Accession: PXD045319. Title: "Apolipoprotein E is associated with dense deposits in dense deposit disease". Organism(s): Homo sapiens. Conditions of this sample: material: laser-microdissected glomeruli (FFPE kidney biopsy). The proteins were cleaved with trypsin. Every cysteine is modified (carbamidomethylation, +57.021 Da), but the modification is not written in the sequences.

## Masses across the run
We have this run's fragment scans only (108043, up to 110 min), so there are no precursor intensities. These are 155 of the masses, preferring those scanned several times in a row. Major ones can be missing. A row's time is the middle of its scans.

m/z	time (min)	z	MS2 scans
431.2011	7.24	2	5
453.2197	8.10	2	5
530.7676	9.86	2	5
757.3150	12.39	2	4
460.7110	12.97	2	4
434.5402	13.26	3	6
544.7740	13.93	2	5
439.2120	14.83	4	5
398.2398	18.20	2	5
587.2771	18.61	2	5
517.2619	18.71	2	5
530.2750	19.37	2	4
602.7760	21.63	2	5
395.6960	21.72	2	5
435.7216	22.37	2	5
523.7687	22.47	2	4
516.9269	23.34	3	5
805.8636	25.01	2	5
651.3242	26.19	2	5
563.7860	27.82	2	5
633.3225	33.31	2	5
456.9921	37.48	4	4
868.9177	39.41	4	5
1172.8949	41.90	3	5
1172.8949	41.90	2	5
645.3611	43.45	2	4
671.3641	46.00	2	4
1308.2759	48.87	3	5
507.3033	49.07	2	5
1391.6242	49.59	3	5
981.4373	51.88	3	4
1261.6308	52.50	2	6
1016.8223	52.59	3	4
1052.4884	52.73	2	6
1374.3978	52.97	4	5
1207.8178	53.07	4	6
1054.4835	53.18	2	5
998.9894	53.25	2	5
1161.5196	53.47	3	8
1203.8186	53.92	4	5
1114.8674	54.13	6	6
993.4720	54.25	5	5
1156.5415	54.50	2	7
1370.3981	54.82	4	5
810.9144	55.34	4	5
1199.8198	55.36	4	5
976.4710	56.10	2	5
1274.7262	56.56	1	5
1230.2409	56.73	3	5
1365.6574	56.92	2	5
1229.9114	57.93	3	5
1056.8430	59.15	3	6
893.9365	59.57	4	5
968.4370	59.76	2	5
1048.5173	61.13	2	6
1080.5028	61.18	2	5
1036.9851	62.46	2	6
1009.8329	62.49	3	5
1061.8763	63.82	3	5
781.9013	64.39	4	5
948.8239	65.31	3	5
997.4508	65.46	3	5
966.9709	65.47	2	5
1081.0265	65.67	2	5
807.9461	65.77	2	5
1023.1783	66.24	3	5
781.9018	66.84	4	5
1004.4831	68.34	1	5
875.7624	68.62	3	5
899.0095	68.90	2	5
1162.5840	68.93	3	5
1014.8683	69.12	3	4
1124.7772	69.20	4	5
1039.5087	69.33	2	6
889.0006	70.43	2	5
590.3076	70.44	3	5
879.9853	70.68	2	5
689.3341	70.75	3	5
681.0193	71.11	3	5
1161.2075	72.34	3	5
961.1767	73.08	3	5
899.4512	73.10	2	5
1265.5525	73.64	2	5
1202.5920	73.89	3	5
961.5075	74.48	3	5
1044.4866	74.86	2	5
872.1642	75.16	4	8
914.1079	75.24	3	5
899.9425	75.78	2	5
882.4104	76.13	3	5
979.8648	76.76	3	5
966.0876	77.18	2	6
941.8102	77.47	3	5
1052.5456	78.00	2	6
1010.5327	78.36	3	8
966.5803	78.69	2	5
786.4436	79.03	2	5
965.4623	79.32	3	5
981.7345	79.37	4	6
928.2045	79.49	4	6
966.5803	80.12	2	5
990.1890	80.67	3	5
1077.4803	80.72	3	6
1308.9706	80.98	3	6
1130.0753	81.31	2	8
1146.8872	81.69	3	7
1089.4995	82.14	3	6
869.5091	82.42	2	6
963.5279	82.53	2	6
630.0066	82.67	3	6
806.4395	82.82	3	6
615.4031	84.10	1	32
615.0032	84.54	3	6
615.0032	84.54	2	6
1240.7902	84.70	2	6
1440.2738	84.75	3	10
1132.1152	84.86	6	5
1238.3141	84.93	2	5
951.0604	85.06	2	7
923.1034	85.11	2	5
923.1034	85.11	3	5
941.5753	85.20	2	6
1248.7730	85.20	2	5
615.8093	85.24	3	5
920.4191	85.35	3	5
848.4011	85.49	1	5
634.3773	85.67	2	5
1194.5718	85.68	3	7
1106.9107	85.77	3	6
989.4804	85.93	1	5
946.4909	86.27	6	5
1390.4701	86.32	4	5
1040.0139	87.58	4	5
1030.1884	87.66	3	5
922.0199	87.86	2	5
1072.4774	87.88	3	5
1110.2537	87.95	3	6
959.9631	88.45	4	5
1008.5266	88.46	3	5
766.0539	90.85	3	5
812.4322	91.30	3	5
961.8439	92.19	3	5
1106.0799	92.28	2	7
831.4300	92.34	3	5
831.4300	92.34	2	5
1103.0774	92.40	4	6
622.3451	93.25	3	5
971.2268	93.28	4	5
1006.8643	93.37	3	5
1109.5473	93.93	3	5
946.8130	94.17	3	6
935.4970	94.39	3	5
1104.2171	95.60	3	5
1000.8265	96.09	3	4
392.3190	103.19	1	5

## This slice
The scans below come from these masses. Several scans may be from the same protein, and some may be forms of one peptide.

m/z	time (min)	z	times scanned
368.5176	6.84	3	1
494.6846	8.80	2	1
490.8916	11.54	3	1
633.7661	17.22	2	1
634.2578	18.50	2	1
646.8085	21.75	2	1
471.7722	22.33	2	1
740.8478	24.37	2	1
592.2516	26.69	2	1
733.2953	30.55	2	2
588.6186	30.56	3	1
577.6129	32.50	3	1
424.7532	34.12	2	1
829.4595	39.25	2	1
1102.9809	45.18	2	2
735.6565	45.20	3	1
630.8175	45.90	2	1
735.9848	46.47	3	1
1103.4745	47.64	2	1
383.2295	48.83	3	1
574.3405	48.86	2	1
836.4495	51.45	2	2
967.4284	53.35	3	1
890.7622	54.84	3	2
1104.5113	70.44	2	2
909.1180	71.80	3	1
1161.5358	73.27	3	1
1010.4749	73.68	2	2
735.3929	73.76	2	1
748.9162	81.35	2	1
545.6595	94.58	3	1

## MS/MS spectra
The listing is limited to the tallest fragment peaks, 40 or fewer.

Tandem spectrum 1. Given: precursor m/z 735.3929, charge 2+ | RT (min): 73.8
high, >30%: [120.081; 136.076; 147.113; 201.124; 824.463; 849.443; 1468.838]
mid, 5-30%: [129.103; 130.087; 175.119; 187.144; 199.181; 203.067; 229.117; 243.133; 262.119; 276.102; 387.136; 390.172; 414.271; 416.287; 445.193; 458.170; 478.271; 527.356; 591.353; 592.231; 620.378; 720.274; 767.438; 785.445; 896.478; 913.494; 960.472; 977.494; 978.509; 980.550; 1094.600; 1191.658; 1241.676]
Peptide: DIFNK[+27.9949]GFGFGLVK
Confidence: fairly high
Protein: Non-selective voltage-gated ion channel VDAC2 (VDAC2, P45880)
Marked peaks:
m/z 120.081: imm. F
m/z 129.103: y1-H2O
m/z 130.087: y1-NH3
m/z 147.113: y1
m/z 201.124: a2
m/z 229.117: b2
m/z 262.119: internal-FN
m/z 416.287: y4
m/z 620.378: y6
m/z 767.438: y7
m/z 824.463: y8
m/z 980.550: y9
m/z 1094.600: y10
m/z 1241.676: y11

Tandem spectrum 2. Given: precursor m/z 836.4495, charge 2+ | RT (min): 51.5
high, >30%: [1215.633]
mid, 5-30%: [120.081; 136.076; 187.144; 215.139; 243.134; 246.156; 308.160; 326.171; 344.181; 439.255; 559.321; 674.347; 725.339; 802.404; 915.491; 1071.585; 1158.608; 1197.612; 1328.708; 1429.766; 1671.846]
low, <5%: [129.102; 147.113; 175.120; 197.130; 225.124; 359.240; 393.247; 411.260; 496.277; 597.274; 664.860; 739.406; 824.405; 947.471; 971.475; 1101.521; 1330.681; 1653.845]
Peptide: ELTIGSK[+27.9949]LQDAEIAR
Confidence: fairly high
Protein: Protein S100-A6 (S100A6, P06703)
Marked peaks:
m/z 175.120: y1
m/z 215.139: a2
m/z 225.124: b2-H2O
m/z 243.134: b2
m/z 246.156: y2
m/z 326.171: b3-H2O
m/z 344.181: b3
m/z 359.240: y3
m/z 439.255: b4-H2O
m/z 496.277: b5-H2O
m/z 559.321: y5
m/z 664.860: y12^2
m/z 674.347: y6
m/z 739.406: b7-H2O
m/z 802.404: y7
m/z 915.491: y8
m/z 1071.585: y9
m/z 1158.608: y10
m/z 1197.612: y11-H2O
m/z 1215.633: y11
m/z 1328.708: y12
m/z 1429.766: y13

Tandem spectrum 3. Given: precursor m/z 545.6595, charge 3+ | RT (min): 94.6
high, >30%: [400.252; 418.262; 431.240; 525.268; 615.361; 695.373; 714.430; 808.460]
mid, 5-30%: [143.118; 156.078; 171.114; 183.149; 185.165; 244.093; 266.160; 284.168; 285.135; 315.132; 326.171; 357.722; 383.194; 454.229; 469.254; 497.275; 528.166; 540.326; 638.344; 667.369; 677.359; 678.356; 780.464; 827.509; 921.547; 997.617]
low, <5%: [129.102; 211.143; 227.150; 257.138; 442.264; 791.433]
Peptide: PLDQAIGLLVAIFHK
Confidence: high
Protein: Protein S100-A6 (S100A6, P06703)
Marked peaks:
m/z 129.102: y1-H2O
m/z 143.118: internal-IG-CO
m/z 171.114: internal-IG
m/z 183.149: a2
m/z 211.143: b2
m/z 244.093: internal-DQ
m/z 257.138: internal-FH-CO
m/z 266.160: y2-H2O
m/z 284.168: y2
m/z 285.135: internal-FH
m/z 315.132: internal-DQA
m/z 326.171: b3
m/z 357.722: y6^2
m/z 431.240: y3
m/z 454.229: b4
m/z 469.254: internal-AIFH
m/z 497.275: a5
m/z 525.268: b5
m/z 615.361: y5
m/z 638.344: b6
m/z 677.359: b7-H2O
m/z 678.356: b7-NH3
m/z 695.373: b7
m/z 714.430: y6
m/z 780.464: a8
m/z 791.433: b8-NH3
m/z 808.460: b8
m/z 827.509: y7
m/z 921.547: b9
m/z 997.617: y9

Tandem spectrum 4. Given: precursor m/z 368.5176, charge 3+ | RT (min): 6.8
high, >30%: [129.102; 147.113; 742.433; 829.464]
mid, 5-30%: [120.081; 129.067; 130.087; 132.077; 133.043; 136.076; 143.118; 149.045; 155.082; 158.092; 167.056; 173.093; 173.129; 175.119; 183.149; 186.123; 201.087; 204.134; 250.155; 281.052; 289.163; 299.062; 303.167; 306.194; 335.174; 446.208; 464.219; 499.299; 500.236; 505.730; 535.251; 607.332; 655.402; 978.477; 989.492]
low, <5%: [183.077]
Peptide: NCSSRPIGGR
Confidence: high
Protein: Keratin-associated protein 11-1 (KRTAP11-1, Q8IUC1) (or a close relative), a common contaminant
Marked peaks:
m/z 133.043: imm. C(cam)
m/z 158.092: y1-NH3
m/z 175.119: y1
m/z 250.155: y5^2
m/z 289.163: y3
m/z 499.299: y5
m/z 655.402: y6
m/z 742.433: y7
m/z 829.464: y8
m/z 989.492: y9

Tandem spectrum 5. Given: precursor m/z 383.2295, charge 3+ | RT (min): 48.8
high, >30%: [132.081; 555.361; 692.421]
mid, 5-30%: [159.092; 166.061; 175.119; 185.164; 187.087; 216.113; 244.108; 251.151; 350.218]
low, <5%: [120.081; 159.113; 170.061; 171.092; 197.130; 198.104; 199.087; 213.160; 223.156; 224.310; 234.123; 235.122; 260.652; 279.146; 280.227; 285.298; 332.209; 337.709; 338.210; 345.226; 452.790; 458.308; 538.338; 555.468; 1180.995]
Peptide: GWVIHPLGLR
Confidence: high
Protein: Band 3 anion transport protein (SLC4A1, P02730)
Marked peaks:
m/z 159.092: imm. W
m/z 175.119: y1
m/z 185.164: internal-VI-CO
m/z 213.160: internal-VI
m/z 216.113: a2
m/z 223.156: internal-IH-CO
m/z 244.108: b2
m/z 251.151: internal-IH
m/z 345.226: y3
m/z 350.218: internal-VIH
m/z 452.790: y8^2
m/z 458.308: y4
m/z 538.338: y5-NH3
m/z 555.361: y5
m/z 692.421: y6

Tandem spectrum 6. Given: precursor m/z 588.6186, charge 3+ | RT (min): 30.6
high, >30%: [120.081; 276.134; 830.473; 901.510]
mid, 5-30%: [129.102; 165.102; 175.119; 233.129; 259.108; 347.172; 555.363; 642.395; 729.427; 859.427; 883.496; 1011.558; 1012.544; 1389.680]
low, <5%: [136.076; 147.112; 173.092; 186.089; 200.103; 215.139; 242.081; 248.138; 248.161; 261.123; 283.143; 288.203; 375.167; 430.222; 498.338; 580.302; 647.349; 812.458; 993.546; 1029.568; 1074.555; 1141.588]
Peptide: PYNPSMSKPDGWGVTK
Confidence: fairly high
Protein: Betaine--homocysteine S-methyltransferase 1 (BHMT, Q93088)
Marked peaks:
m/z 129.102: y1-H2O
m/z 136.076: imm. Y
m/z 147.112: y1
m/z 233.129: a2
m/z 248.161: y2
m/z 261.123: b2
m/z 347.172: a3
m/z 375.167: b3
m/z 430.222: y8^2
m/z 647.349: y6
m/z 859.427: y8
m/z 1074.555: y10
m/z 1389.680: y13

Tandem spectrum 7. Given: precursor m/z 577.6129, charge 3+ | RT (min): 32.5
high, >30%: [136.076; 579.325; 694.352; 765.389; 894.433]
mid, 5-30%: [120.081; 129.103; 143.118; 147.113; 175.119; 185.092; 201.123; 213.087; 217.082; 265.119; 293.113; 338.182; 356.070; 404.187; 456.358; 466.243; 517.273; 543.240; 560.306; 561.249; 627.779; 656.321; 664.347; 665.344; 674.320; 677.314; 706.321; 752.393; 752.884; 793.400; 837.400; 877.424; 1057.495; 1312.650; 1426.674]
Peptide: SKEDTIYEADLQYR
Confidence: high
Protein: Integrin alpha-1 (ITGA1, P56199)
Marked peaks:
m/z 136.076: imm. Y
m/z 175.119: y1
m/z 217.082: internal-DT
m/z 265.119: internal-YE-CO
m/z 293.113: internal-YE
m/z 338.182: y2
m/z 466.243: y3
m/z 543.240: b5-H2O
m/z 561.249: b5
m/z 579.325: y4
m/z 656.321: b6-H2O
m/z 694.352: y5
m/z 765.389: y6
m/z 837.400: b7
m/z 894.433: y7
m/z 1057.495: y8

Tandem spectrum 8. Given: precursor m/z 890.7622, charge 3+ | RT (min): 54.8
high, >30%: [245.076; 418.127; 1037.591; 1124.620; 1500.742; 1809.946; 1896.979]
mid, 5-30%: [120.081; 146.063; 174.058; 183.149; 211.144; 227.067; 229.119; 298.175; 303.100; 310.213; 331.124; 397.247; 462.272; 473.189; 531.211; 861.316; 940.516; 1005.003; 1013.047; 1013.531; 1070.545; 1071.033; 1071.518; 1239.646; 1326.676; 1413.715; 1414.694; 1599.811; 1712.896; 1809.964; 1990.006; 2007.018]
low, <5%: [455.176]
Peptide: [+42.0106]-MEDLDQSPLVSSSDSPPRPQPAFK
Confidence: high
Protein: Reticulon-4 (RTN4, Q9NQC3)
Marked peaks:
m/z 120.081: imm. F
m/z 146.063: a1
m/z 174.058: b1
m/z 183.149: internal-PL-CO
m/z 211.144: internal-PL
m/z 227.067: internal-ED-H2O
m/z 229.119: internal-DL
m/z 245.076: internal-ED
m/z 298.175: internal-SPL
m/z 303.100: b2
m/z 310.213: internal-PLV
m/z 331.124: internal-DQS
m/z 397.247: internal-SPLV
m/z 418.127: b3
m/z 462.272: y4
m/z 473.189: internal-EDLD
m/z 531.211: b4
m/z 1037.591: y9
m/z 1070.545: y20^2
m/z 1124.620: y10
m/z 1239.646: y11
m/z 1326.676: y12
m/z 1413.715: y13
m/z 1500.742: y14
m/z 1599.811: y15
m/z 1712.896: y16
m/z 1809.946: y17
m/z 1896.979: y18
m/z 2007.018: y19-H2O

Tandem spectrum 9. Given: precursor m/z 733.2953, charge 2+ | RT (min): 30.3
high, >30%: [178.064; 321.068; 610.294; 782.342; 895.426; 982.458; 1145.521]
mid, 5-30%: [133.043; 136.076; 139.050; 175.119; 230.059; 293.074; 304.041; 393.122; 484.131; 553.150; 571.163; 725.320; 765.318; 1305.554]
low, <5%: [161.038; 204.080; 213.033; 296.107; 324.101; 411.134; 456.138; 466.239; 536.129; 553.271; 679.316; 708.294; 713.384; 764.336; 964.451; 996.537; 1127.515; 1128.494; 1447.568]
Peptide: CCYSLGN[+0.9840]GSSGFR
Confidence: high
Protein: Keratin-associated protein 13-4 (KRTAP13-4, Q3LI77) (or a close relative), a common contaminant
Marked peaks:
m/z 133.043: a1
m/z 136.076: imm. Y
m/z 175.119: y1
m/z 293.074: a2
m/z 296.107: internal-CY-CO
m/z 321.068: b2
m/z 324.101: internal-CY
m/z 393.122: internal-CYS-H2O
m/z 411.134: internal-CYS
m/z 456.138: a3
m/z 466.239: y4
m/z 484.131: b3
m/z 553.150: b4-H2O
m/z 553.271: y5
m/z 571.163: b4
m/z 610.294: y6
m/z 708.294: y7-NH3
m/z 725.320: y7
m/z 764.336: y8-H2O
m/z 765.318: y8-NH3
m/z 782.342: y8
m/z 895.426: y9
m/z 964.451: y10-H2O
m/z 982.458: y10
m/z 1127.515: y11-H2O
m/z 1128.494: y11-NH3
m/z 1145.521: y11
m/z 1305.554: y12

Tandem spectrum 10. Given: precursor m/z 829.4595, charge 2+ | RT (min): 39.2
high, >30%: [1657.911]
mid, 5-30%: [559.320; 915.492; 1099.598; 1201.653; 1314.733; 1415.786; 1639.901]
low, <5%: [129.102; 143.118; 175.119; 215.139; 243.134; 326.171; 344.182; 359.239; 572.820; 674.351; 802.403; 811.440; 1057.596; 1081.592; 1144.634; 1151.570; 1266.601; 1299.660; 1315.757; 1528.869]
Relative to scan 2, this peptide measures about 13.98 Da lighter. Recurring here: scan 2's b2, b3, y1, y3, y5, y6, y7 and y8. Moved by the same mass: scan 2's y9 to 1057.596, y10 to 1144.634, y11 to 1201.653, y12 to 1314.733, y13 to 1415.786.
Peptide: ELTIGSK[+14.0157]LQDAEIAR
Confidence: fairly high
Protein: Protein S100-A6 (S100A6, P06703)
Marked peaks:
m/z 175.119: y1
m/z 215.139: a2
m/z 243.134: b2
m/z 326.171: b3-H2O
m/z 344.182: b3
m/z 359.239: y3
m/z 559.320: y5
m/z 572.820: y10^2
m/z 674.351: y6
m/z 802.403: y7
m/z 915.492: y8
m/z 1057.596: y9
m/z 1081.592: b10-H2O
m/z 1099.598: b10
m/z 1144.634: y10
m/z 1201.653: y11
m/z 1314.733: y12
m/z 1415.786: y13
m/z 1528.869: y14
m/z 1657.911: p

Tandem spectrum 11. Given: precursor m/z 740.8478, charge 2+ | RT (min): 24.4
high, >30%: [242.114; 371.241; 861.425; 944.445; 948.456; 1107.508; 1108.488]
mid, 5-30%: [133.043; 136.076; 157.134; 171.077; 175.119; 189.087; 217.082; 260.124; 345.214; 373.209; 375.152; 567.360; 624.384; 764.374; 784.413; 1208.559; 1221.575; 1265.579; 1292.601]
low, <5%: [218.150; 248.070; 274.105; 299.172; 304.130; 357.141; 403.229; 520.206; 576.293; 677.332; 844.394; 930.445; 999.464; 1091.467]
Peptide: STALCSPSTCQLR
Confidence: high
Protein: Keratin-associated protein 13-4 (KRTAP13-4, Q3LI77) (or a close relative), a common contaminant
Marked peaks:
m/z 133.043: imm. C(cam)
m/z 171.077: b2-H2O
m/z 175.119: y1
m/z 189.087: b2
m/z 242.114: b3-H2O
m/z 248.070: internal-CS
m/z 260.124: b3
m/z 345.214: a4
m/z 373.209: b4
m/z 576.293: y4
m/z 764.374: y6
m/z 844.394: y7-NH3
m/z 861.425: y7
m/z 930.445: y8-H2O
m/z 948.456: y8
m/z 1091.467: y9-NH3
m/z 1108.488: y9
m/z 1221.575: y10
m/z 1292.601: y11

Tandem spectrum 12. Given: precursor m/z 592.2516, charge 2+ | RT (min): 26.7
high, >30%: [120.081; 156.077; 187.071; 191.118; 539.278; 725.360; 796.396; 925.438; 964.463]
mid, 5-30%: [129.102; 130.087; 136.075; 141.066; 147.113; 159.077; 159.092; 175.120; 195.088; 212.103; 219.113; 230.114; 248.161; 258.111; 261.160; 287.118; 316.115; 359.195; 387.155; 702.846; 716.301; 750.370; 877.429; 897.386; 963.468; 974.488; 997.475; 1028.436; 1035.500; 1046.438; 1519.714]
Peptide: HGSWGSGLDMH
Confidence: high
Protein: Betaine--homocysteine S-methyltransferase 1 (BHMT, Q93088) (or a close relative)
Marked peaks:
m/z 156.077: y1
m/z 159.092: imm. W
m/z 195.088: b2
m/z 287.118: y2
m/z 716.301: y7
m/z 897.386: b9
m/z 1028.436: b10
m/z 1046.438: y10

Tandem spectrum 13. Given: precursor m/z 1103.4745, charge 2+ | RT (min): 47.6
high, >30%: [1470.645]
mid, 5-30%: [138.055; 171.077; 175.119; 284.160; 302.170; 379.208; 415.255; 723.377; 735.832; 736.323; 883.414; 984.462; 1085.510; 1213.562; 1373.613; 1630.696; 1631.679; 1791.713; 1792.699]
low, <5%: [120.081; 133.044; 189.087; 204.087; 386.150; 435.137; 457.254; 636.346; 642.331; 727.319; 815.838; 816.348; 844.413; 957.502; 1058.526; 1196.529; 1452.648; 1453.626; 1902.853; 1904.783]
Peptide: TSILCCPCQTTCSGSLGFR with an M+1 precursor
Confidence: medium
Protein: Keratin-associated protein 13-4 (KRTAP13-4, Q3LI77) (or a close relative), a common contaminant, if the peptide is right
Marked peaks:
m/z 120.081: imm. F
m/z 133.044: imm. C(cam)
m/z 171.077: b2-H2O
m/z 175.119: y1
m/z 189.087: b2
m/z 284.160: b3-H2O
m/z 302.170: b3
m/z 379.208: y3
m/z 386.150: internal-PCQ
m/z 415.255: b4
m/z 636.346: y6
m/z 723.377: y7
m/z 727.319: y13-NH3^2
m/z 735.832: y13^2
m/z 815.838: y14^2
m/z 883.414: y8
m/z 984.462: y9
m/z 1085.510: y10
m/z 1196.529: y11-NH3
m/z 1213.562: y11
m/z 1373.613: y12
m/z 1452.648: y13-H2O
m/z 1453.626: y13-NH3
m/z 1470.645: y13
m/z 1630.696: y14

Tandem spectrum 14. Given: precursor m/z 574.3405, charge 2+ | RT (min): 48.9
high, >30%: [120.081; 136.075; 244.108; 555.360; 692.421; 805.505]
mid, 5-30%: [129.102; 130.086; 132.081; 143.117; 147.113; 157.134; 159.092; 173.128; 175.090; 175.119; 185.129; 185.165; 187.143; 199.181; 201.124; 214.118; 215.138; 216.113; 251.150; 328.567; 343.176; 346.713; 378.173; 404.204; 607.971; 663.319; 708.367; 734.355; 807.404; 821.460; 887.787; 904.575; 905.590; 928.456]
The same neutral mass as scan 5, at another charge and at about the same time. Recurring here: scan 5's b2, y1, y5 and y6.
Peptide: GWVIHPLGLR
Confidence: high
Protein: Band 3 anion transport protein (SLC4A1, P02730)
Marked peaks:
m/z 159.092: imm. W
m/z 175.119: y1
m/z 216.113: a2
m/z 244.108: b2
m/z 251.150: internal-IH
m/z 343.176: b3
m/z 346.713: y6^2
m/z 555.360: y5
m/z 692.421: y6
m/z 805.505: y7
m/z 904.575: y8

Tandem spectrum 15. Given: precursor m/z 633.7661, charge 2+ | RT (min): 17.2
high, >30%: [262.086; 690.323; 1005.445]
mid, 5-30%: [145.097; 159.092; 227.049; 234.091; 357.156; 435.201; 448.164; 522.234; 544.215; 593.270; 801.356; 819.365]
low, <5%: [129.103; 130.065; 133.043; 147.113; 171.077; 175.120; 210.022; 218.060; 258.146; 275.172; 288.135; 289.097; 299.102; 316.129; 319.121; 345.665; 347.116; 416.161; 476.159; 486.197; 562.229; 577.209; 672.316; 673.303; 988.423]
Peptide: TCWEPASCQK
Confidence: high
Protein: Keratin-associated protein 13-4 (KRTAP13-4, Q3LI77) (or a close relative), a common contaminant
Marked peaks:
m/z 129.103: y1-H2O
m/z 133.043: imm. C(cam)
m/z 147.113: y1
m/z 159.092: imm. W
m/z 234.091: a2
m/z 258.146: y2-NH3
m/z 262.086: b2
m/z 275.172: y2
m/z 288.135: y5-H2O^2
m/z 289.097: internal-CQ
m/z 316.129: internal-WE
m/z 319.121: internal-CW-CO
m/z 345.665: y6^2
m/z 347.116: internal-CW
m/z 416.161: internal-PASC
m/z 435.201: y3
m/z 448.164: b3
m/z 476.159: internal-CWE
m/z 522.234: y4
m/z 544.215: internal-PASCQ
m/z 577.209: b4
m/z 593.270: y5
m/z 672.316: y6-H2O
m/z 673.303: y6-NH3
m/z 690.323: y6
m/z 801.356: y7-H2O
m/z 819.365: y7
m/z 988.423: y8-NH3
m/z 1005.445: y8

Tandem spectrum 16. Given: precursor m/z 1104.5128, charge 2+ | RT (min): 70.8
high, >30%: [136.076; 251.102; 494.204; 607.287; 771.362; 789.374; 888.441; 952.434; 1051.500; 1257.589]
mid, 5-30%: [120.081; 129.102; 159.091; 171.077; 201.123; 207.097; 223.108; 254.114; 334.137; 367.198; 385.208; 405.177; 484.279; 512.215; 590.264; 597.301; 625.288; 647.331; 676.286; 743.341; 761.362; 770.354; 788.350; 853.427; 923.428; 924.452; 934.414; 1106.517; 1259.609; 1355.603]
Peptide: SFGGYLYYPGSYPSSLVYST
Confidence: fairly high
Protein: Keratin-associated protein 13-4 (KRTAP13-4, Q3LI77) (or a close relative), a common contaminant
Marked peaks:
m/z 120.081: imm. F
m/z 136.076: imm. Y
m/z 207.097: y2
m/z 385.208: internal-PSSL
m/z 405.177: internal-YPGS
m/z 494.204: b5-H2O
m/z 512.215: b5
m/z 597.301: a6
m/z 607.287: b6-H2O
m/z 625.288: b6
m/z 770.354: b7-H2O
m/z 788.350: b7
m/z 853.427: y8
m/z 1257.589: y12
m/z 1355.603: b12

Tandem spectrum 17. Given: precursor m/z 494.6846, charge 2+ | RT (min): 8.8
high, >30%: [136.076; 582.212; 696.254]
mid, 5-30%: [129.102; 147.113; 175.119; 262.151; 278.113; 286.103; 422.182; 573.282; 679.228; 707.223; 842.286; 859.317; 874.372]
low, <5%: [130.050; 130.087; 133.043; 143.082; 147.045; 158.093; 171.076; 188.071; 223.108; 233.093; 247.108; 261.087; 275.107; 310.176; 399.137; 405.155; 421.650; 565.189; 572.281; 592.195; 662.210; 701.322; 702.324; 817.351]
Peptide: [+42.0106]-SYNCCSR
Confidence: high
Protein: Keratin-associated protein 13-4 (KRTAP13-4, Q3LI77) (or a close relative), a common contaminant
Marked peaks:
m/z 130.050: b1
m/z 133.043: imm. C(cam)
m/z 136.076: imm. Y
m/z 158.093: y1-NH3
m/z 175.119: y1
m/z 262.151: y2
m/z 278.113: internal-YN
m/z 405.155: y3-NH3
m/z 421.650: y6-NH3^2
m/z 422.182: y3
m/z 565.189: y4-NH3
m/z 582.212: y4
m/z 679.228: y5-NH3
m/z 696.254: y5
m/z 842.286: y6-NH3
m/z 859.317: y6

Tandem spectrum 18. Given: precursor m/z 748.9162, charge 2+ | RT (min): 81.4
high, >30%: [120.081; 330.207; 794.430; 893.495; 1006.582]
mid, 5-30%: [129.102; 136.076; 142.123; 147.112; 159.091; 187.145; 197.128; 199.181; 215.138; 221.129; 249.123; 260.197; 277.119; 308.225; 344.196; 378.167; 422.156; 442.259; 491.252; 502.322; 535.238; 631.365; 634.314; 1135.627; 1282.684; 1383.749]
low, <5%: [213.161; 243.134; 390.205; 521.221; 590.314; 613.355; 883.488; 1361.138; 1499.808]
Peptide: ITFELVYEELLK
Confidence: high
Protein: Inter-alpha-trypsin inhibitor heavy chain H4 (ITIH4, Q14624)
Marked peaks:
m/z 120.081: imm. F
m/z 129.102: y1-H2O
m/z 136.076: imm. Y
m/z 147.112: y1
m/z 187.145: a2
m/z 197.128: b2-H2O
m/z 213.161: internal-LV
m/z 215.138: b2
m/z 221.129: internal-TF-CO
m/z 243.134: internal-EL
m/z 249.123: internal-TF
m/z 260.197: y2
m/z 277.119: internal-FE
m/z 344.196: b3-H2O
m/z 378.167: internal-TFE
m/z 390.205: internal-FEL
m/z 422.156: internal-YEE
m/z 491.252: b4
m/z 502.322: y4
m/z 521.221: internal-VYEE
m/z 535.238: internal-YEEL
m/z 613.355: y5-H2O
m/z 631.365: y5
m/z 794.430: y6
m/z 893.495: y7
m/z 1006.582: y8
m/z 1135.627: y9
m/z 1282.684: y10
m/z 1383.749: y11

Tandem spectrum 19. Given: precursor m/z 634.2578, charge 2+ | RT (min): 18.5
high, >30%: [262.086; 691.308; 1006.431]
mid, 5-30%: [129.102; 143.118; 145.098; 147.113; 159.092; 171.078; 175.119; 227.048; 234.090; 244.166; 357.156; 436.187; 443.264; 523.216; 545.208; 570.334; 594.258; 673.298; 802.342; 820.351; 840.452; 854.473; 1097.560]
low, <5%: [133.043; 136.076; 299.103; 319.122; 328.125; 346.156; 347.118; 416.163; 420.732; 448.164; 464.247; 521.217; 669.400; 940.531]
Compared with scan 15, the neutral mass is about 0.98 Da heavier. The peaks in common include scan 15's b2, b3 and y1. Moved by the same mass, divided by the ion's charge: scan 15's y3 to 436.187, y4 to 523.216, y5 to 594.258, y6 to 691.308, y6^2 to 346.156.
Peptide: TCWEPASCQ[+0.9840]K
Confidence: high
Protein: Keratin-associated protein 13-4 (KRTAP13-4, Q3LI77) (or a close relative), a common contaminant
Marked peaks:
m/z 129.102: y1-H2O
m/z 133.043: imm. C(cam)
m/z 147.113: y1
m/z 159.092: imm. W
m/z 234.090: a2
m/z 262.086: b2
m/z 319.122: internal-CW-CO
m/z 346.156: y6^2
m/z 347.118: internal-CW
m/z 416.163: internal-PASC
m/z 436.187: y3
m/z 448.164: b3
m/z 523.216: y4
m/z 594.258: y5
m/z 673.298: y6-H2O
m/z 691.308: y6
m/z 802.342: y7-H2O
m/z 820.351: y7
m/z 1006.431: y8

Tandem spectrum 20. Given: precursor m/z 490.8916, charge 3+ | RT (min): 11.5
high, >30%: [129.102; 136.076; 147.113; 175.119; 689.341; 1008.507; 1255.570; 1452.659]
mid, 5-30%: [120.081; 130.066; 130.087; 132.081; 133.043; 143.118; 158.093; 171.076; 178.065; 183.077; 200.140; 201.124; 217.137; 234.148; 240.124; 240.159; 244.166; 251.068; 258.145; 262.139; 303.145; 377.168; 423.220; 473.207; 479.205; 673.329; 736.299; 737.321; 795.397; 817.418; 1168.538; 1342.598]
Peptide: QSSCYRPICGSR
Confidence: high
Protein: Keratin-associated protein 13-4 (KRTAP13-4, Q3LI77) (or a close relative), a common contaminant
Marked peaks:
m/z 133.043: imm. C(cam)
m/z 136.076: imm. Y
m/z 158.093: y1-NH3
m/z 175.119: y1
m/z 479.205: y4
m/z 689.341: y6
m/z 1008.507: y8
m/z 1168.538: y9
m/z 1255.570: y10
m/z 1342.598: y11

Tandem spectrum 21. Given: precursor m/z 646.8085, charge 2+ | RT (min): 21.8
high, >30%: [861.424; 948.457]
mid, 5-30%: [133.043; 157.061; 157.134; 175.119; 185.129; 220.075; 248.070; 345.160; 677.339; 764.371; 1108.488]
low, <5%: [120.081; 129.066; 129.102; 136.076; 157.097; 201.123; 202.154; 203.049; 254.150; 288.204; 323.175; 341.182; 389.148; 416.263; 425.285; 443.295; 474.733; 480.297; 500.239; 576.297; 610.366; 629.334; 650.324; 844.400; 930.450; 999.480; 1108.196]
Compared with scan 11, the neutral mass is about 188.08 Da lighter. The peaks in common include scan 11's y1, y4, y6, y7, y8 and y9. Moved by the same mass: scan 11's b4 to 185.129 (b2 here).
Peptide: ALCSPSTCQLR
Confidence: high
Protein: Keratin-associated protein 13-4 (KRTAP13-4, Q3LI77) (or a close relative), a common contaminant
Marked peaks:
m/z 133.043: imm. C(cam)
m/z 157.134: a2
m/z 175.119: y1
m/z 185.129: b2
m/z 220.075: internal-CS-CO
m/z 248.070: internal-CS
m/z 288.204: y2
m/z 345.160: b3
m/z 416.263: y3
m/z 474.733: y8^2
m/z 576.297: y4
m/z 677.339: y5
m/z 764.371: y6
m/z 844.400: y7-NH3
m/z 861.424: y7
m/z 930.450: y8-H2O
m/z 948.457: y8
m/z 1108.488: y9

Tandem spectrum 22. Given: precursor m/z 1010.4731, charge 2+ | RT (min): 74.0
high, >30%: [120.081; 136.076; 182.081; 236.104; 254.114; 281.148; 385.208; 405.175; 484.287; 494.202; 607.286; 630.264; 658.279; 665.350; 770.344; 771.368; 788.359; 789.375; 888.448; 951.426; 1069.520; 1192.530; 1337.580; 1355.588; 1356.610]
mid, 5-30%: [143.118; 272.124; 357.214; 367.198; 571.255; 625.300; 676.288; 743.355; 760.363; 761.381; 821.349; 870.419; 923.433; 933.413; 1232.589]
Compared with scan 16, this peptide measures about 188.08 Da lighter. Recurring here: that scan's b6, b7 and b12. Moved by the same mass: that scan's y8 to 665.350 (y6 here), y12 to 1069.520 (y10 here).
Peptide: SFGGYLYYPGSYPSSLVY
Confidence: fairly high
Protein: Keratin-associated protein 13-4 (KRTAP13-4, Q3LI77) (or a close relative), a common contaminant
Marked peaks:
m/z 120.081: imm. F
m/z 136.076: imm. Y
m/z 182.081: y1
m/z 254.114: internal-PSS-H2O
m/z 272.124: internal-PSS
m/z 281.148: y2
m/z 385.208: internal-PSSL
m/z 405.175: internal-YPGS
m/z 494.202: b5-H2O
m/z 607.286: b6-H2O
m/z 625.300: b6
m/z 665.350: y6
m/z 760.363: a7
m/z 770.344: b7-H2O
m/z 788.359: b7
m/z 923.433: a8
m/z 933.413: b8-H2O
m/z 951.426: b8
m/z 1069.520: y10
m/z 1192.530: b11
m/z 1232.589: y11
m/z 1337.580: b12-H2O
m/z 1355.588: b12

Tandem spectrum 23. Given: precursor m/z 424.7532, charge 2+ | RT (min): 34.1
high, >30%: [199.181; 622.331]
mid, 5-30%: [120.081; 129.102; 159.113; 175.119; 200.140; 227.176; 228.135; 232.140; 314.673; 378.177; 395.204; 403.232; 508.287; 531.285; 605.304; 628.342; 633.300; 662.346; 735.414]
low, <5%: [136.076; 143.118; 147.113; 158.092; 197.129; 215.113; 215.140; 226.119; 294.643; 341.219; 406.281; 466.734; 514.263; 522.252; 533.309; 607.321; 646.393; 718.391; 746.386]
Peptide: LLNIYGR
Confidence: high
Protein: Unconventional myosin-Id (MYO1D, O94832)
Marked peaks:
m/z 136.076: imm. Y
m/z 158.092: y1-NH3
m/z 175.119: y1
m/z 199.181: a2
m/z 200.140: internal-LN-CO
m/z 215.113: y2-NH3
m/z 227.176: b2
m/z 228.135: internal-LN
m/z 232.140: y2
m/z 341.219: b3
m/z 378.177: y3-NH3
m/z 395.204: y3
m/z 508.287: y4
m/z 605.304: y5-NH3
m/z 622.331: y5
m/z 718.391: y6-NH3
m/z 735.414: y6
Further peaks fit a co-eluting peptide: KVFASLPQVER (3+, m/z 425.25): y3 403.232, y4 531.285, b5 533.309, y5 628.342, b6 646.393

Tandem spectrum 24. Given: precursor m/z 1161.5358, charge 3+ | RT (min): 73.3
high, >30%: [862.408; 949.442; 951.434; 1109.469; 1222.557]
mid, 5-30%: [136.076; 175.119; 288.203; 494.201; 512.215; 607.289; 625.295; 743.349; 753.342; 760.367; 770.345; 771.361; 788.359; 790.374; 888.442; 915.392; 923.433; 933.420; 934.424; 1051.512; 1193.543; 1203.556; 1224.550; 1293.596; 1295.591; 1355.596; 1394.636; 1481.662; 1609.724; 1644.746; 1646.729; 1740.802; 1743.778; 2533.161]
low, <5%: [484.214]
Relative to scan 16, this peptide measures about 1274.57 Da heavier. Shared peaks include that scan's b5, b6, b7 and b12. Shifted by that mass: that scan's y2 to 1481.662 (y13 here).
Peptide: SFGGYLYYPGSYPSSLVYSTALCSPSTCQ[+0.9840]LR
Confidence: fairly high
Protein: Keratin-associated protein 13-4 (KRTAP13-4, Q3LI77) (or a close relative), a common contaminant
Marked peaks:
m/z 136.076: imm. Y
m/z 175.119: y1
m/z 288.203: y2
m/z 494.201: b5-H2O
m/z 512.215: b5
m/z 607.289: b6-H2O
m/z 625.295: b6
m/z 760.367: a7
m/z 770.345: b7-H2O
m/z 788.359: b7
m/z 862.408: y7
m/z 923.433: a8
m/z 933.420: b8-H2O
m/z 949.442: y8
m/z 951.434: b8
m/z 1109.469: y9
m/z 1222.557: y10
m/z 1293.596: y11
m/z 1355.596: b12
m/z 1394.636: y12
m/z 1481.662: y13
m/z 1644.746: y14

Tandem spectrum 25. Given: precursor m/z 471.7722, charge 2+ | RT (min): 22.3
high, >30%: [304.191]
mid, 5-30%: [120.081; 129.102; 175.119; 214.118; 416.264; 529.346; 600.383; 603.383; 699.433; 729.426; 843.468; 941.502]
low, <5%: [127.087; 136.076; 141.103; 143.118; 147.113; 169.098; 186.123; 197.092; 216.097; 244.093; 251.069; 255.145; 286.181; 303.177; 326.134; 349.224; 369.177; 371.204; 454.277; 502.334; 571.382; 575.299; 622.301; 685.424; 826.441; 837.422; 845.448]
Peptide: VNEALLQR
Confidence: high
Protein: Aromatic-L-amino-acid decarboxylase (DDC, P20711)
Marked peaks:
m/z 175.119: y1
m/z 186.123: a2
m/z 197.092: b2-NH3
m/z 214.118: b2
m/z 303.177: y2
m/z 326.134: b3-NH3
m/z 416.264: y3
m/z 529.346: y4
m/z 600.383: y5
m/z 729.426: y6
m/z 826.441: y7-NH3
m/z 843.468: y7

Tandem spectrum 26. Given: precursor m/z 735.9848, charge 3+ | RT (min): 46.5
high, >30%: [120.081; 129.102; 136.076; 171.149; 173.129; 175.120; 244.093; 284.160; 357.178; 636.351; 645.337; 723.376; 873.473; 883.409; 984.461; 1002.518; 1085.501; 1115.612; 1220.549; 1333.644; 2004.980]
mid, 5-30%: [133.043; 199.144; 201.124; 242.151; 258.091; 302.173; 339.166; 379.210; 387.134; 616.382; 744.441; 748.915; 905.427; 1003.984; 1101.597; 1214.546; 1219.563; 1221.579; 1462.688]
Peptide: TSILCCPCQ[+0.9840]TTCSGSLGFR
Confidence: high
Protein: Keratin-associated protein 13-4 (KRTAP13-4, Q3LI77) (or a close relative), a common contaminant
Marked peaks:
m/z 120.081: imm. F
m/z 133.043: imm. C(cam)
m/z 175.120: y1
m/z 284.160: b3-H2O
m/z 302.173: b3
m/z 379.210: y3
m/z 387.134: internal-PCQ[+0.9840]
m/z 636.351: y6
m/z 723.376: y7
m/z 883.409: y8
m/z 984.461: y9
m/z 1085.501: y10
m/z 1214.546: y11

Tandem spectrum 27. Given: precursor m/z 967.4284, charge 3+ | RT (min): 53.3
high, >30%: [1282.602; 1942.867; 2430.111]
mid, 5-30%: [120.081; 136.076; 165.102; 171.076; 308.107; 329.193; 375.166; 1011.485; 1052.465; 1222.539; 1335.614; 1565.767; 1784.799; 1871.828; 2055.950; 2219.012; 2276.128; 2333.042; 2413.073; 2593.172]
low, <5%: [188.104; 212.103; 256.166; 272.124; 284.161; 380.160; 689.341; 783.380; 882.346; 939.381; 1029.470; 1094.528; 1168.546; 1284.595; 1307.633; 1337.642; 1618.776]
Peptide: FCYPNYLASGAWQSSCYRPICGSR
Confidence: fairly high
Protein: Keratin-associated protein 13-4 (KRTAP13-4, Q3LI77) (or a close relative), a common contaminant
Marked peaks:
m/z 120.081: imm. F
m/z 136.076: imm. Y
m/z 212.103: internal-PN
m/z 308.107: b2
m/z 375.166: internal-YPN
m/z 689.341: y6
m/z 1168.546: y9
m/z 1784.799: y15
m/z 1871.828: y16
m/z 1942.867: y17
m/z 2055.950: y18
m/z 2219.012: y19
m/z 2333.042: y20
m/z 2413.073: y21-NH3
m/z 2430.111: y21
m/z 2593.172: y22

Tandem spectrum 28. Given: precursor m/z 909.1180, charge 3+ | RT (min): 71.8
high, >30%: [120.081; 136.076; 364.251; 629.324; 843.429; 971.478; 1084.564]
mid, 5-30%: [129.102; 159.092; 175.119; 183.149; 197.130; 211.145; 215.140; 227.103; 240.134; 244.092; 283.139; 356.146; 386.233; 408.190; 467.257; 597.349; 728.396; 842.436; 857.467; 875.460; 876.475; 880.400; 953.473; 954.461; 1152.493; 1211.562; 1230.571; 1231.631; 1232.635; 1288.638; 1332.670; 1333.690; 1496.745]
Peptide: EKPYFPIPEEYTFIQN[+0.9840]VPLEDR
Confidence: low
Alternative assignments: EKPYFPIPEEYTFIQ[+0.9840]NVPLEDR (low)
Protein: Heterogeneous nuclear ribonucleoprotein U (HNRNPU, Q00839)
Marked peaks, taking the likeliest candidate:
m/z 120.081: imm. F
m/z 136.076: imm. Y
m/z 175.119: y1
m/z 183.149: internal-PI-CO
m/z 197.130: internal-VP
m/z 211.145: internal-PI
m/z 227.103: internal-PE
m/z 240.134: b2-H2O
m/z 244.092: internal-QN[+0.9840]
m/z 356.146: internal-PEE
m/z 408.190: internal-PYF
m/z 629.324: y5
m/z 728.396: y6
m/z 843.429: y7
m/z 875.460: b7
m/z 953.473: y8-H2O
m/z 954.461: y8-NH3
m/z 971.478: y8
m/z 1084.564: y9
m/z 1231.631: y10
m/z 1232.635: y10 isotope
m/z 1332.670: y11

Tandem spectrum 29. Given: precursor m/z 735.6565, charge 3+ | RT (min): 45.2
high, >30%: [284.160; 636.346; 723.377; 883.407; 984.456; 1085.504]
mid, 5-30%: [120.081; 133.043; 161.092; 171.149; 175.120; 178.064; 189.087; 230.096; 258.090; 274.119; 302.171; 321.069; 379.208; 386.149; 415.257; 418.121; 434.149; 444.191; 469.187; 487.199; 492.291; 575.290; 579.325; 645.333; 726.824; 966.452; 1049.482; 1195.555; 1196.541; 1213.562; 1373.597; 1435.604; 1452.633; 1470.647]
Compared with scan 26, the neutral mass is about 0.98 Da lighter. Recurring here: scan 26's b3, y1, y3, y6, y7, y8, y9 and y10. Moved by the same mass: that scan's y11 to 1213.562.
Peptide: TSILCCPCQTTCSGSLGFR
Confidence: high
Protein: Keratin-associated protein 13-4 (KRTAP13-4, Q3LI77) (or a close relative), a common contaminant
Marked peaks:
m/z 120.081: imm. F
m/z 133.043: imm. C(cam)
m/z 161.092: a2
m/z 175.120: y1
m/z 189.087: b2
m/z 230.096: internal-CP-CO
m/z 258.090: internal-CP
m/z 284.160: b3-H2O
m/z 302.171: b3
m/z 321.069: internal-CC
m/z 379.208: y3
m/z 386.149: internal-PCQ
m/z 415.257: b4
m/z 418.121: internal-CCP
m/z 434.149: internal-LCC
m/z 487.199: internal-PCQT
m/z 492.291: y4
m/z 575.290: b5
m/z 579.325: y5
m/z 636.346: y6
m/z 723.377: y7
m/z 726.824: y13-H2O^2
m/z 883.407: y8
m/z 966.452: y9-H2O
m/z 984.456: y9
m/z 1085.504: y10
m/z 1195.555: y11-H2O
m/z 1196.541: y11-NH3
m/z 1213.562: y11
m/z 1373.597: y12
m/z 1452.633: y13-H2O
m/z 1470.647: y13

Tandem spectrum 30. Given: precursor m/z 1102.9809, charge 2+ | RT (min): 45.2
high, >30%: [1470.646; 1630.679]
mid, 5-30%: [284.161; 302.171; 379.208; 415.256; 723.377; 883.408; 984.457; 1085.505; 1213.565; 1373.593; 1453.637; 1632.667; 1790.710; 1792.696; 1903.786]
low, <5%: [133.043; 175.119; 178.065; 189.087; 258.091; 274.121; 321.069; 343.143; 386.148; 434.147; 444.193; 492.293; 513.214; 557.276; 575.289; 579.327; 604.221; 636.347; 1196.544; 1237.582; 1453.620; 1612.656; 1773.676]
Same neutral mass as scan 29, in a different charge state and at about the same time. The peaks in common include that scan's y6, y7, y8, y9, y10, y11, y12 and y13.
Peptide: TSILCCPCQTTCSGSLGFR
Confidence: high
Protein: Keratin-associated protein 13-4 (KRTAP13-4, Q3LI77) (or a close relative), a common contaminant
Marked peaks:
m/z 133.043: imm. C(cam)
m/z 175.119: y1
m/z 189.087: b2
m/z 258.091: internal-CP
m/z 274.121: internal-LC
m/z 284.161: b3-H2O
m/z 302.171: b3
m/z 321.069: internal-CC
m/z 379.208: y3
m/z 386.148: internal-PCQ
m/z 415.256: b4
m/z 492.293: y4
m/z 557.276: b5-H2O
m/z 575.289: b5
m/z 579.327: y5
m/z 636.347: y6
m/z 723.377: y7
m/z 883.408: y8
m/z 984.457: y9
m/z 1085.505: y10
m/z 1196.544: y11-NH3
m/z 1213.565: y11
m/z 1373.593: y12
m/z 1453.620: y13-NH3
m/z 1470.646: y13
m/z 1612.656: y14-H2O
m/z 1630.679: y14
m/z 1773.676: y15-NH3
m/z 1790.710: y15
m/z 1903.786: y16

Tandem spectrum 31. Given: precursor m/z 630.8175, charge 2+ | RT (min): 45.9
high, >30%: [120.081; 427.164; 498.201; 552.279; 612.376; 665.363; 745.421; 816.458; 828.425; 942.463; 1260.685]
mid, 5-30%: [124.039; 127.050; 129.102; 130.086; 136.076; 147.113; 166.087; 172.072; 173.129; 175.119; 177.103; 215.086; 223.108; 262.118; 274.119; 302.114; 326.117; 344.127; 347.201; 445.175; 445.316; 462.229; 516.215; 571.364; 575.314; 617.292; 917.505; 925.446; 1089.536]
Peptide: [-17.0265]-QTMTALGIDTAR
Confidence: high
Protein: Integrin alpha-1 (ITGA1, P56199)
Marked peaks:
m/z 175.119: y1
m/z 326.117: b3-H2O
m/z 344.127: b3
m/z 347.201: y3
m/z 427.164: b4-H2O
m/z 445.175: b4
m/z 462.229: y4
m/z 498.201: b5-H2O
m/z 516.215: b5
m/z 575.314: y5
m/z 745.421: y7
m/z 816.458: y8
m/z 917.505: y9
Further peaks fit a co-eluting peptide: GNFNYIEFTR (2+, m/z 630.80): b2 172.072, y4 552.279, y5 665.363, y6 828.425, y7 942.463, y8 1089.536

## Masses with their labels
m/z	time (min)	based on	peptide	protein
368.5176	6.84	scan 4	NCSSRPIGGR	KRTAP11-1 (or a close relative), a contaminant
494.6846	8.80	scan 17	[+42.0106]-SYNCCSR	KRTAP13-4 (or a close relative), a contaminant
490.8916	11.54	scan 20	QSSCYRPICGSR	KRTAP13-4 (or a close relative), a contaminant
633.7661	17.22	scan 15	TCWEPASCQK	KRTAP13-4 (or a close relative), a contaminant
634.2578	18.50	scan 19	TCWEPASCQ[+0.9840]K	KRTAP13-4 (or a close relative), a contaminant
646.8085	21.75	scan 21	ALCSPSTCQLR	KRTAP13-4 (or a close relative), a contaminant
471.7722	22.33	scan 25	VNEALLQR	DDC
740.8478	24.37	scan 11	STALCSPSTCQLR	KRTAP13-4 (or a close relative), a contaminant
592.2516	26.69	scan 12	HGSWGSGLDMH	BHMT (or a close relative)
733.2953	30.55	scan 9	CCYSLGN[+0.9840]GSSGFR	KRTAP13-4 (or a close relative), a contaminant
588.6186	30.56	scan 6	PYNPSMSKPDGWGVTK	BHMT
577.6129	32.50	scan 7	SKEDTIYEADLQYR	ITGA1
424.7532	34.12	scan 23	LLNIYGR	MYO1D
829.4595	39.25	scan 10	ELTIGSK[+14.0157]LQDAEIAR	S100A6
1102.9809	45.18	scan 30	TSILCCPCQTTCSGSLGFR	KRTAP13-4 (or a close relative), a contaminant
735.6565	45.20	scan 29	TSILCCPCQTTCSGSLGFR	KRTAP13-4 (or a close relative), a contaminant
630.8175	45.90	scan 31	[-17.0265]-QTMTALGIDTAR	ITGA1
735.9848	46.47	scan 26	TSILCCPCQ[+0.9840]TTCSGSLGFR	KRTAP13-4 (or a close relative), a contaminant
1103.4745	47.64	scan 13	TSILCCPCQTTCSGSLGFR with an M+1 precursor (uncertain)	KRTAP13-4 (or a close relative), a contaminant, if the peptide is right
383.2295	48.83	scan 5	GWVIHPLGLR	SLC4A1
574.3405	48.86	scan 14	GWVIHPLGLR	SLC4A1
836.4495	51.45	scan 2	ELTIGSK[+27.9949]LQDAEIAR	S100A6
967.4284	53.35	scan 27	FCYPNYLASGAWQSSCYRPICGSR	KRTAP13-4 (or a close relative), a contaminant
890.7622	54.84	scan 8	[+42.0106]-MEDLDQSPLVSSSDSPPRPQPAFK	RTN4
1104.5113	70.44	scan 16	SFGGYLYYPGSYPSSLVYST	KRTAP13-4 (or a close relative), a contaminant
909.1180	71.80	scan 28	EKPYFPIPEEYTFIQN[+0.9840]VPLEDR (site uncertain)	HNRNPU
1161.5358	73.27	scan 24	SFGGYLYYPGSYPSSLVYSTALCSPSTCQ[+0.9840]LR	KRTAP13-4 (or a close relative), a contaminant
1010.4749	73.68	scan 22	SFGGYLYYPGSYPSSLVY	KRTAP13-4 (or a close relative), a contaminant
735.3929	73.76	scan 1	DIFNK[+27.9949]GFGFGLVK	VDAC2
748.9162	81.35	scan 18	ITFELVYEELLK	ITIH4
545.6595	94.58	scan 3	PLDQAIGLLVAIFHK	S100A6

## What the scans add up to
- Scans 2, 3 and 10: 2 peptides of Protein S100-A6 (S100A6, P06703). These scans cover residues 4-18 and 41-55 of its 90 residues.
- Scans 6 and 12: 2 peptides of Betaine--homocysteine S-methyltransferase 1 (BHMT, Q93088). These scans cover residues 328-338 and 362-377 of its 406 residues. 1 of the peptides could also come from a close relative.
- Scans 7 and 31: 2 peptides of Integrin alpha-1 (ITGA1, P56199). These scans cover residues 247-258 and 710-723 of its 1179 residues.
- Scans 9, 11, 15, 16, 17, 19, 20, 21, 22, 24, 26, 27, 29 and 30: 11 peptides of Keratin-associated protein 13-4 (KRTAP13-4, Q3LI77), a common contaminant. These scans cover residues 2-8, 14-44, 54-63, 70-88, 101-113 and 131-154 of its 160 residues. 1 of the peptides could also come from a close relative. Scan 13 may belong here too.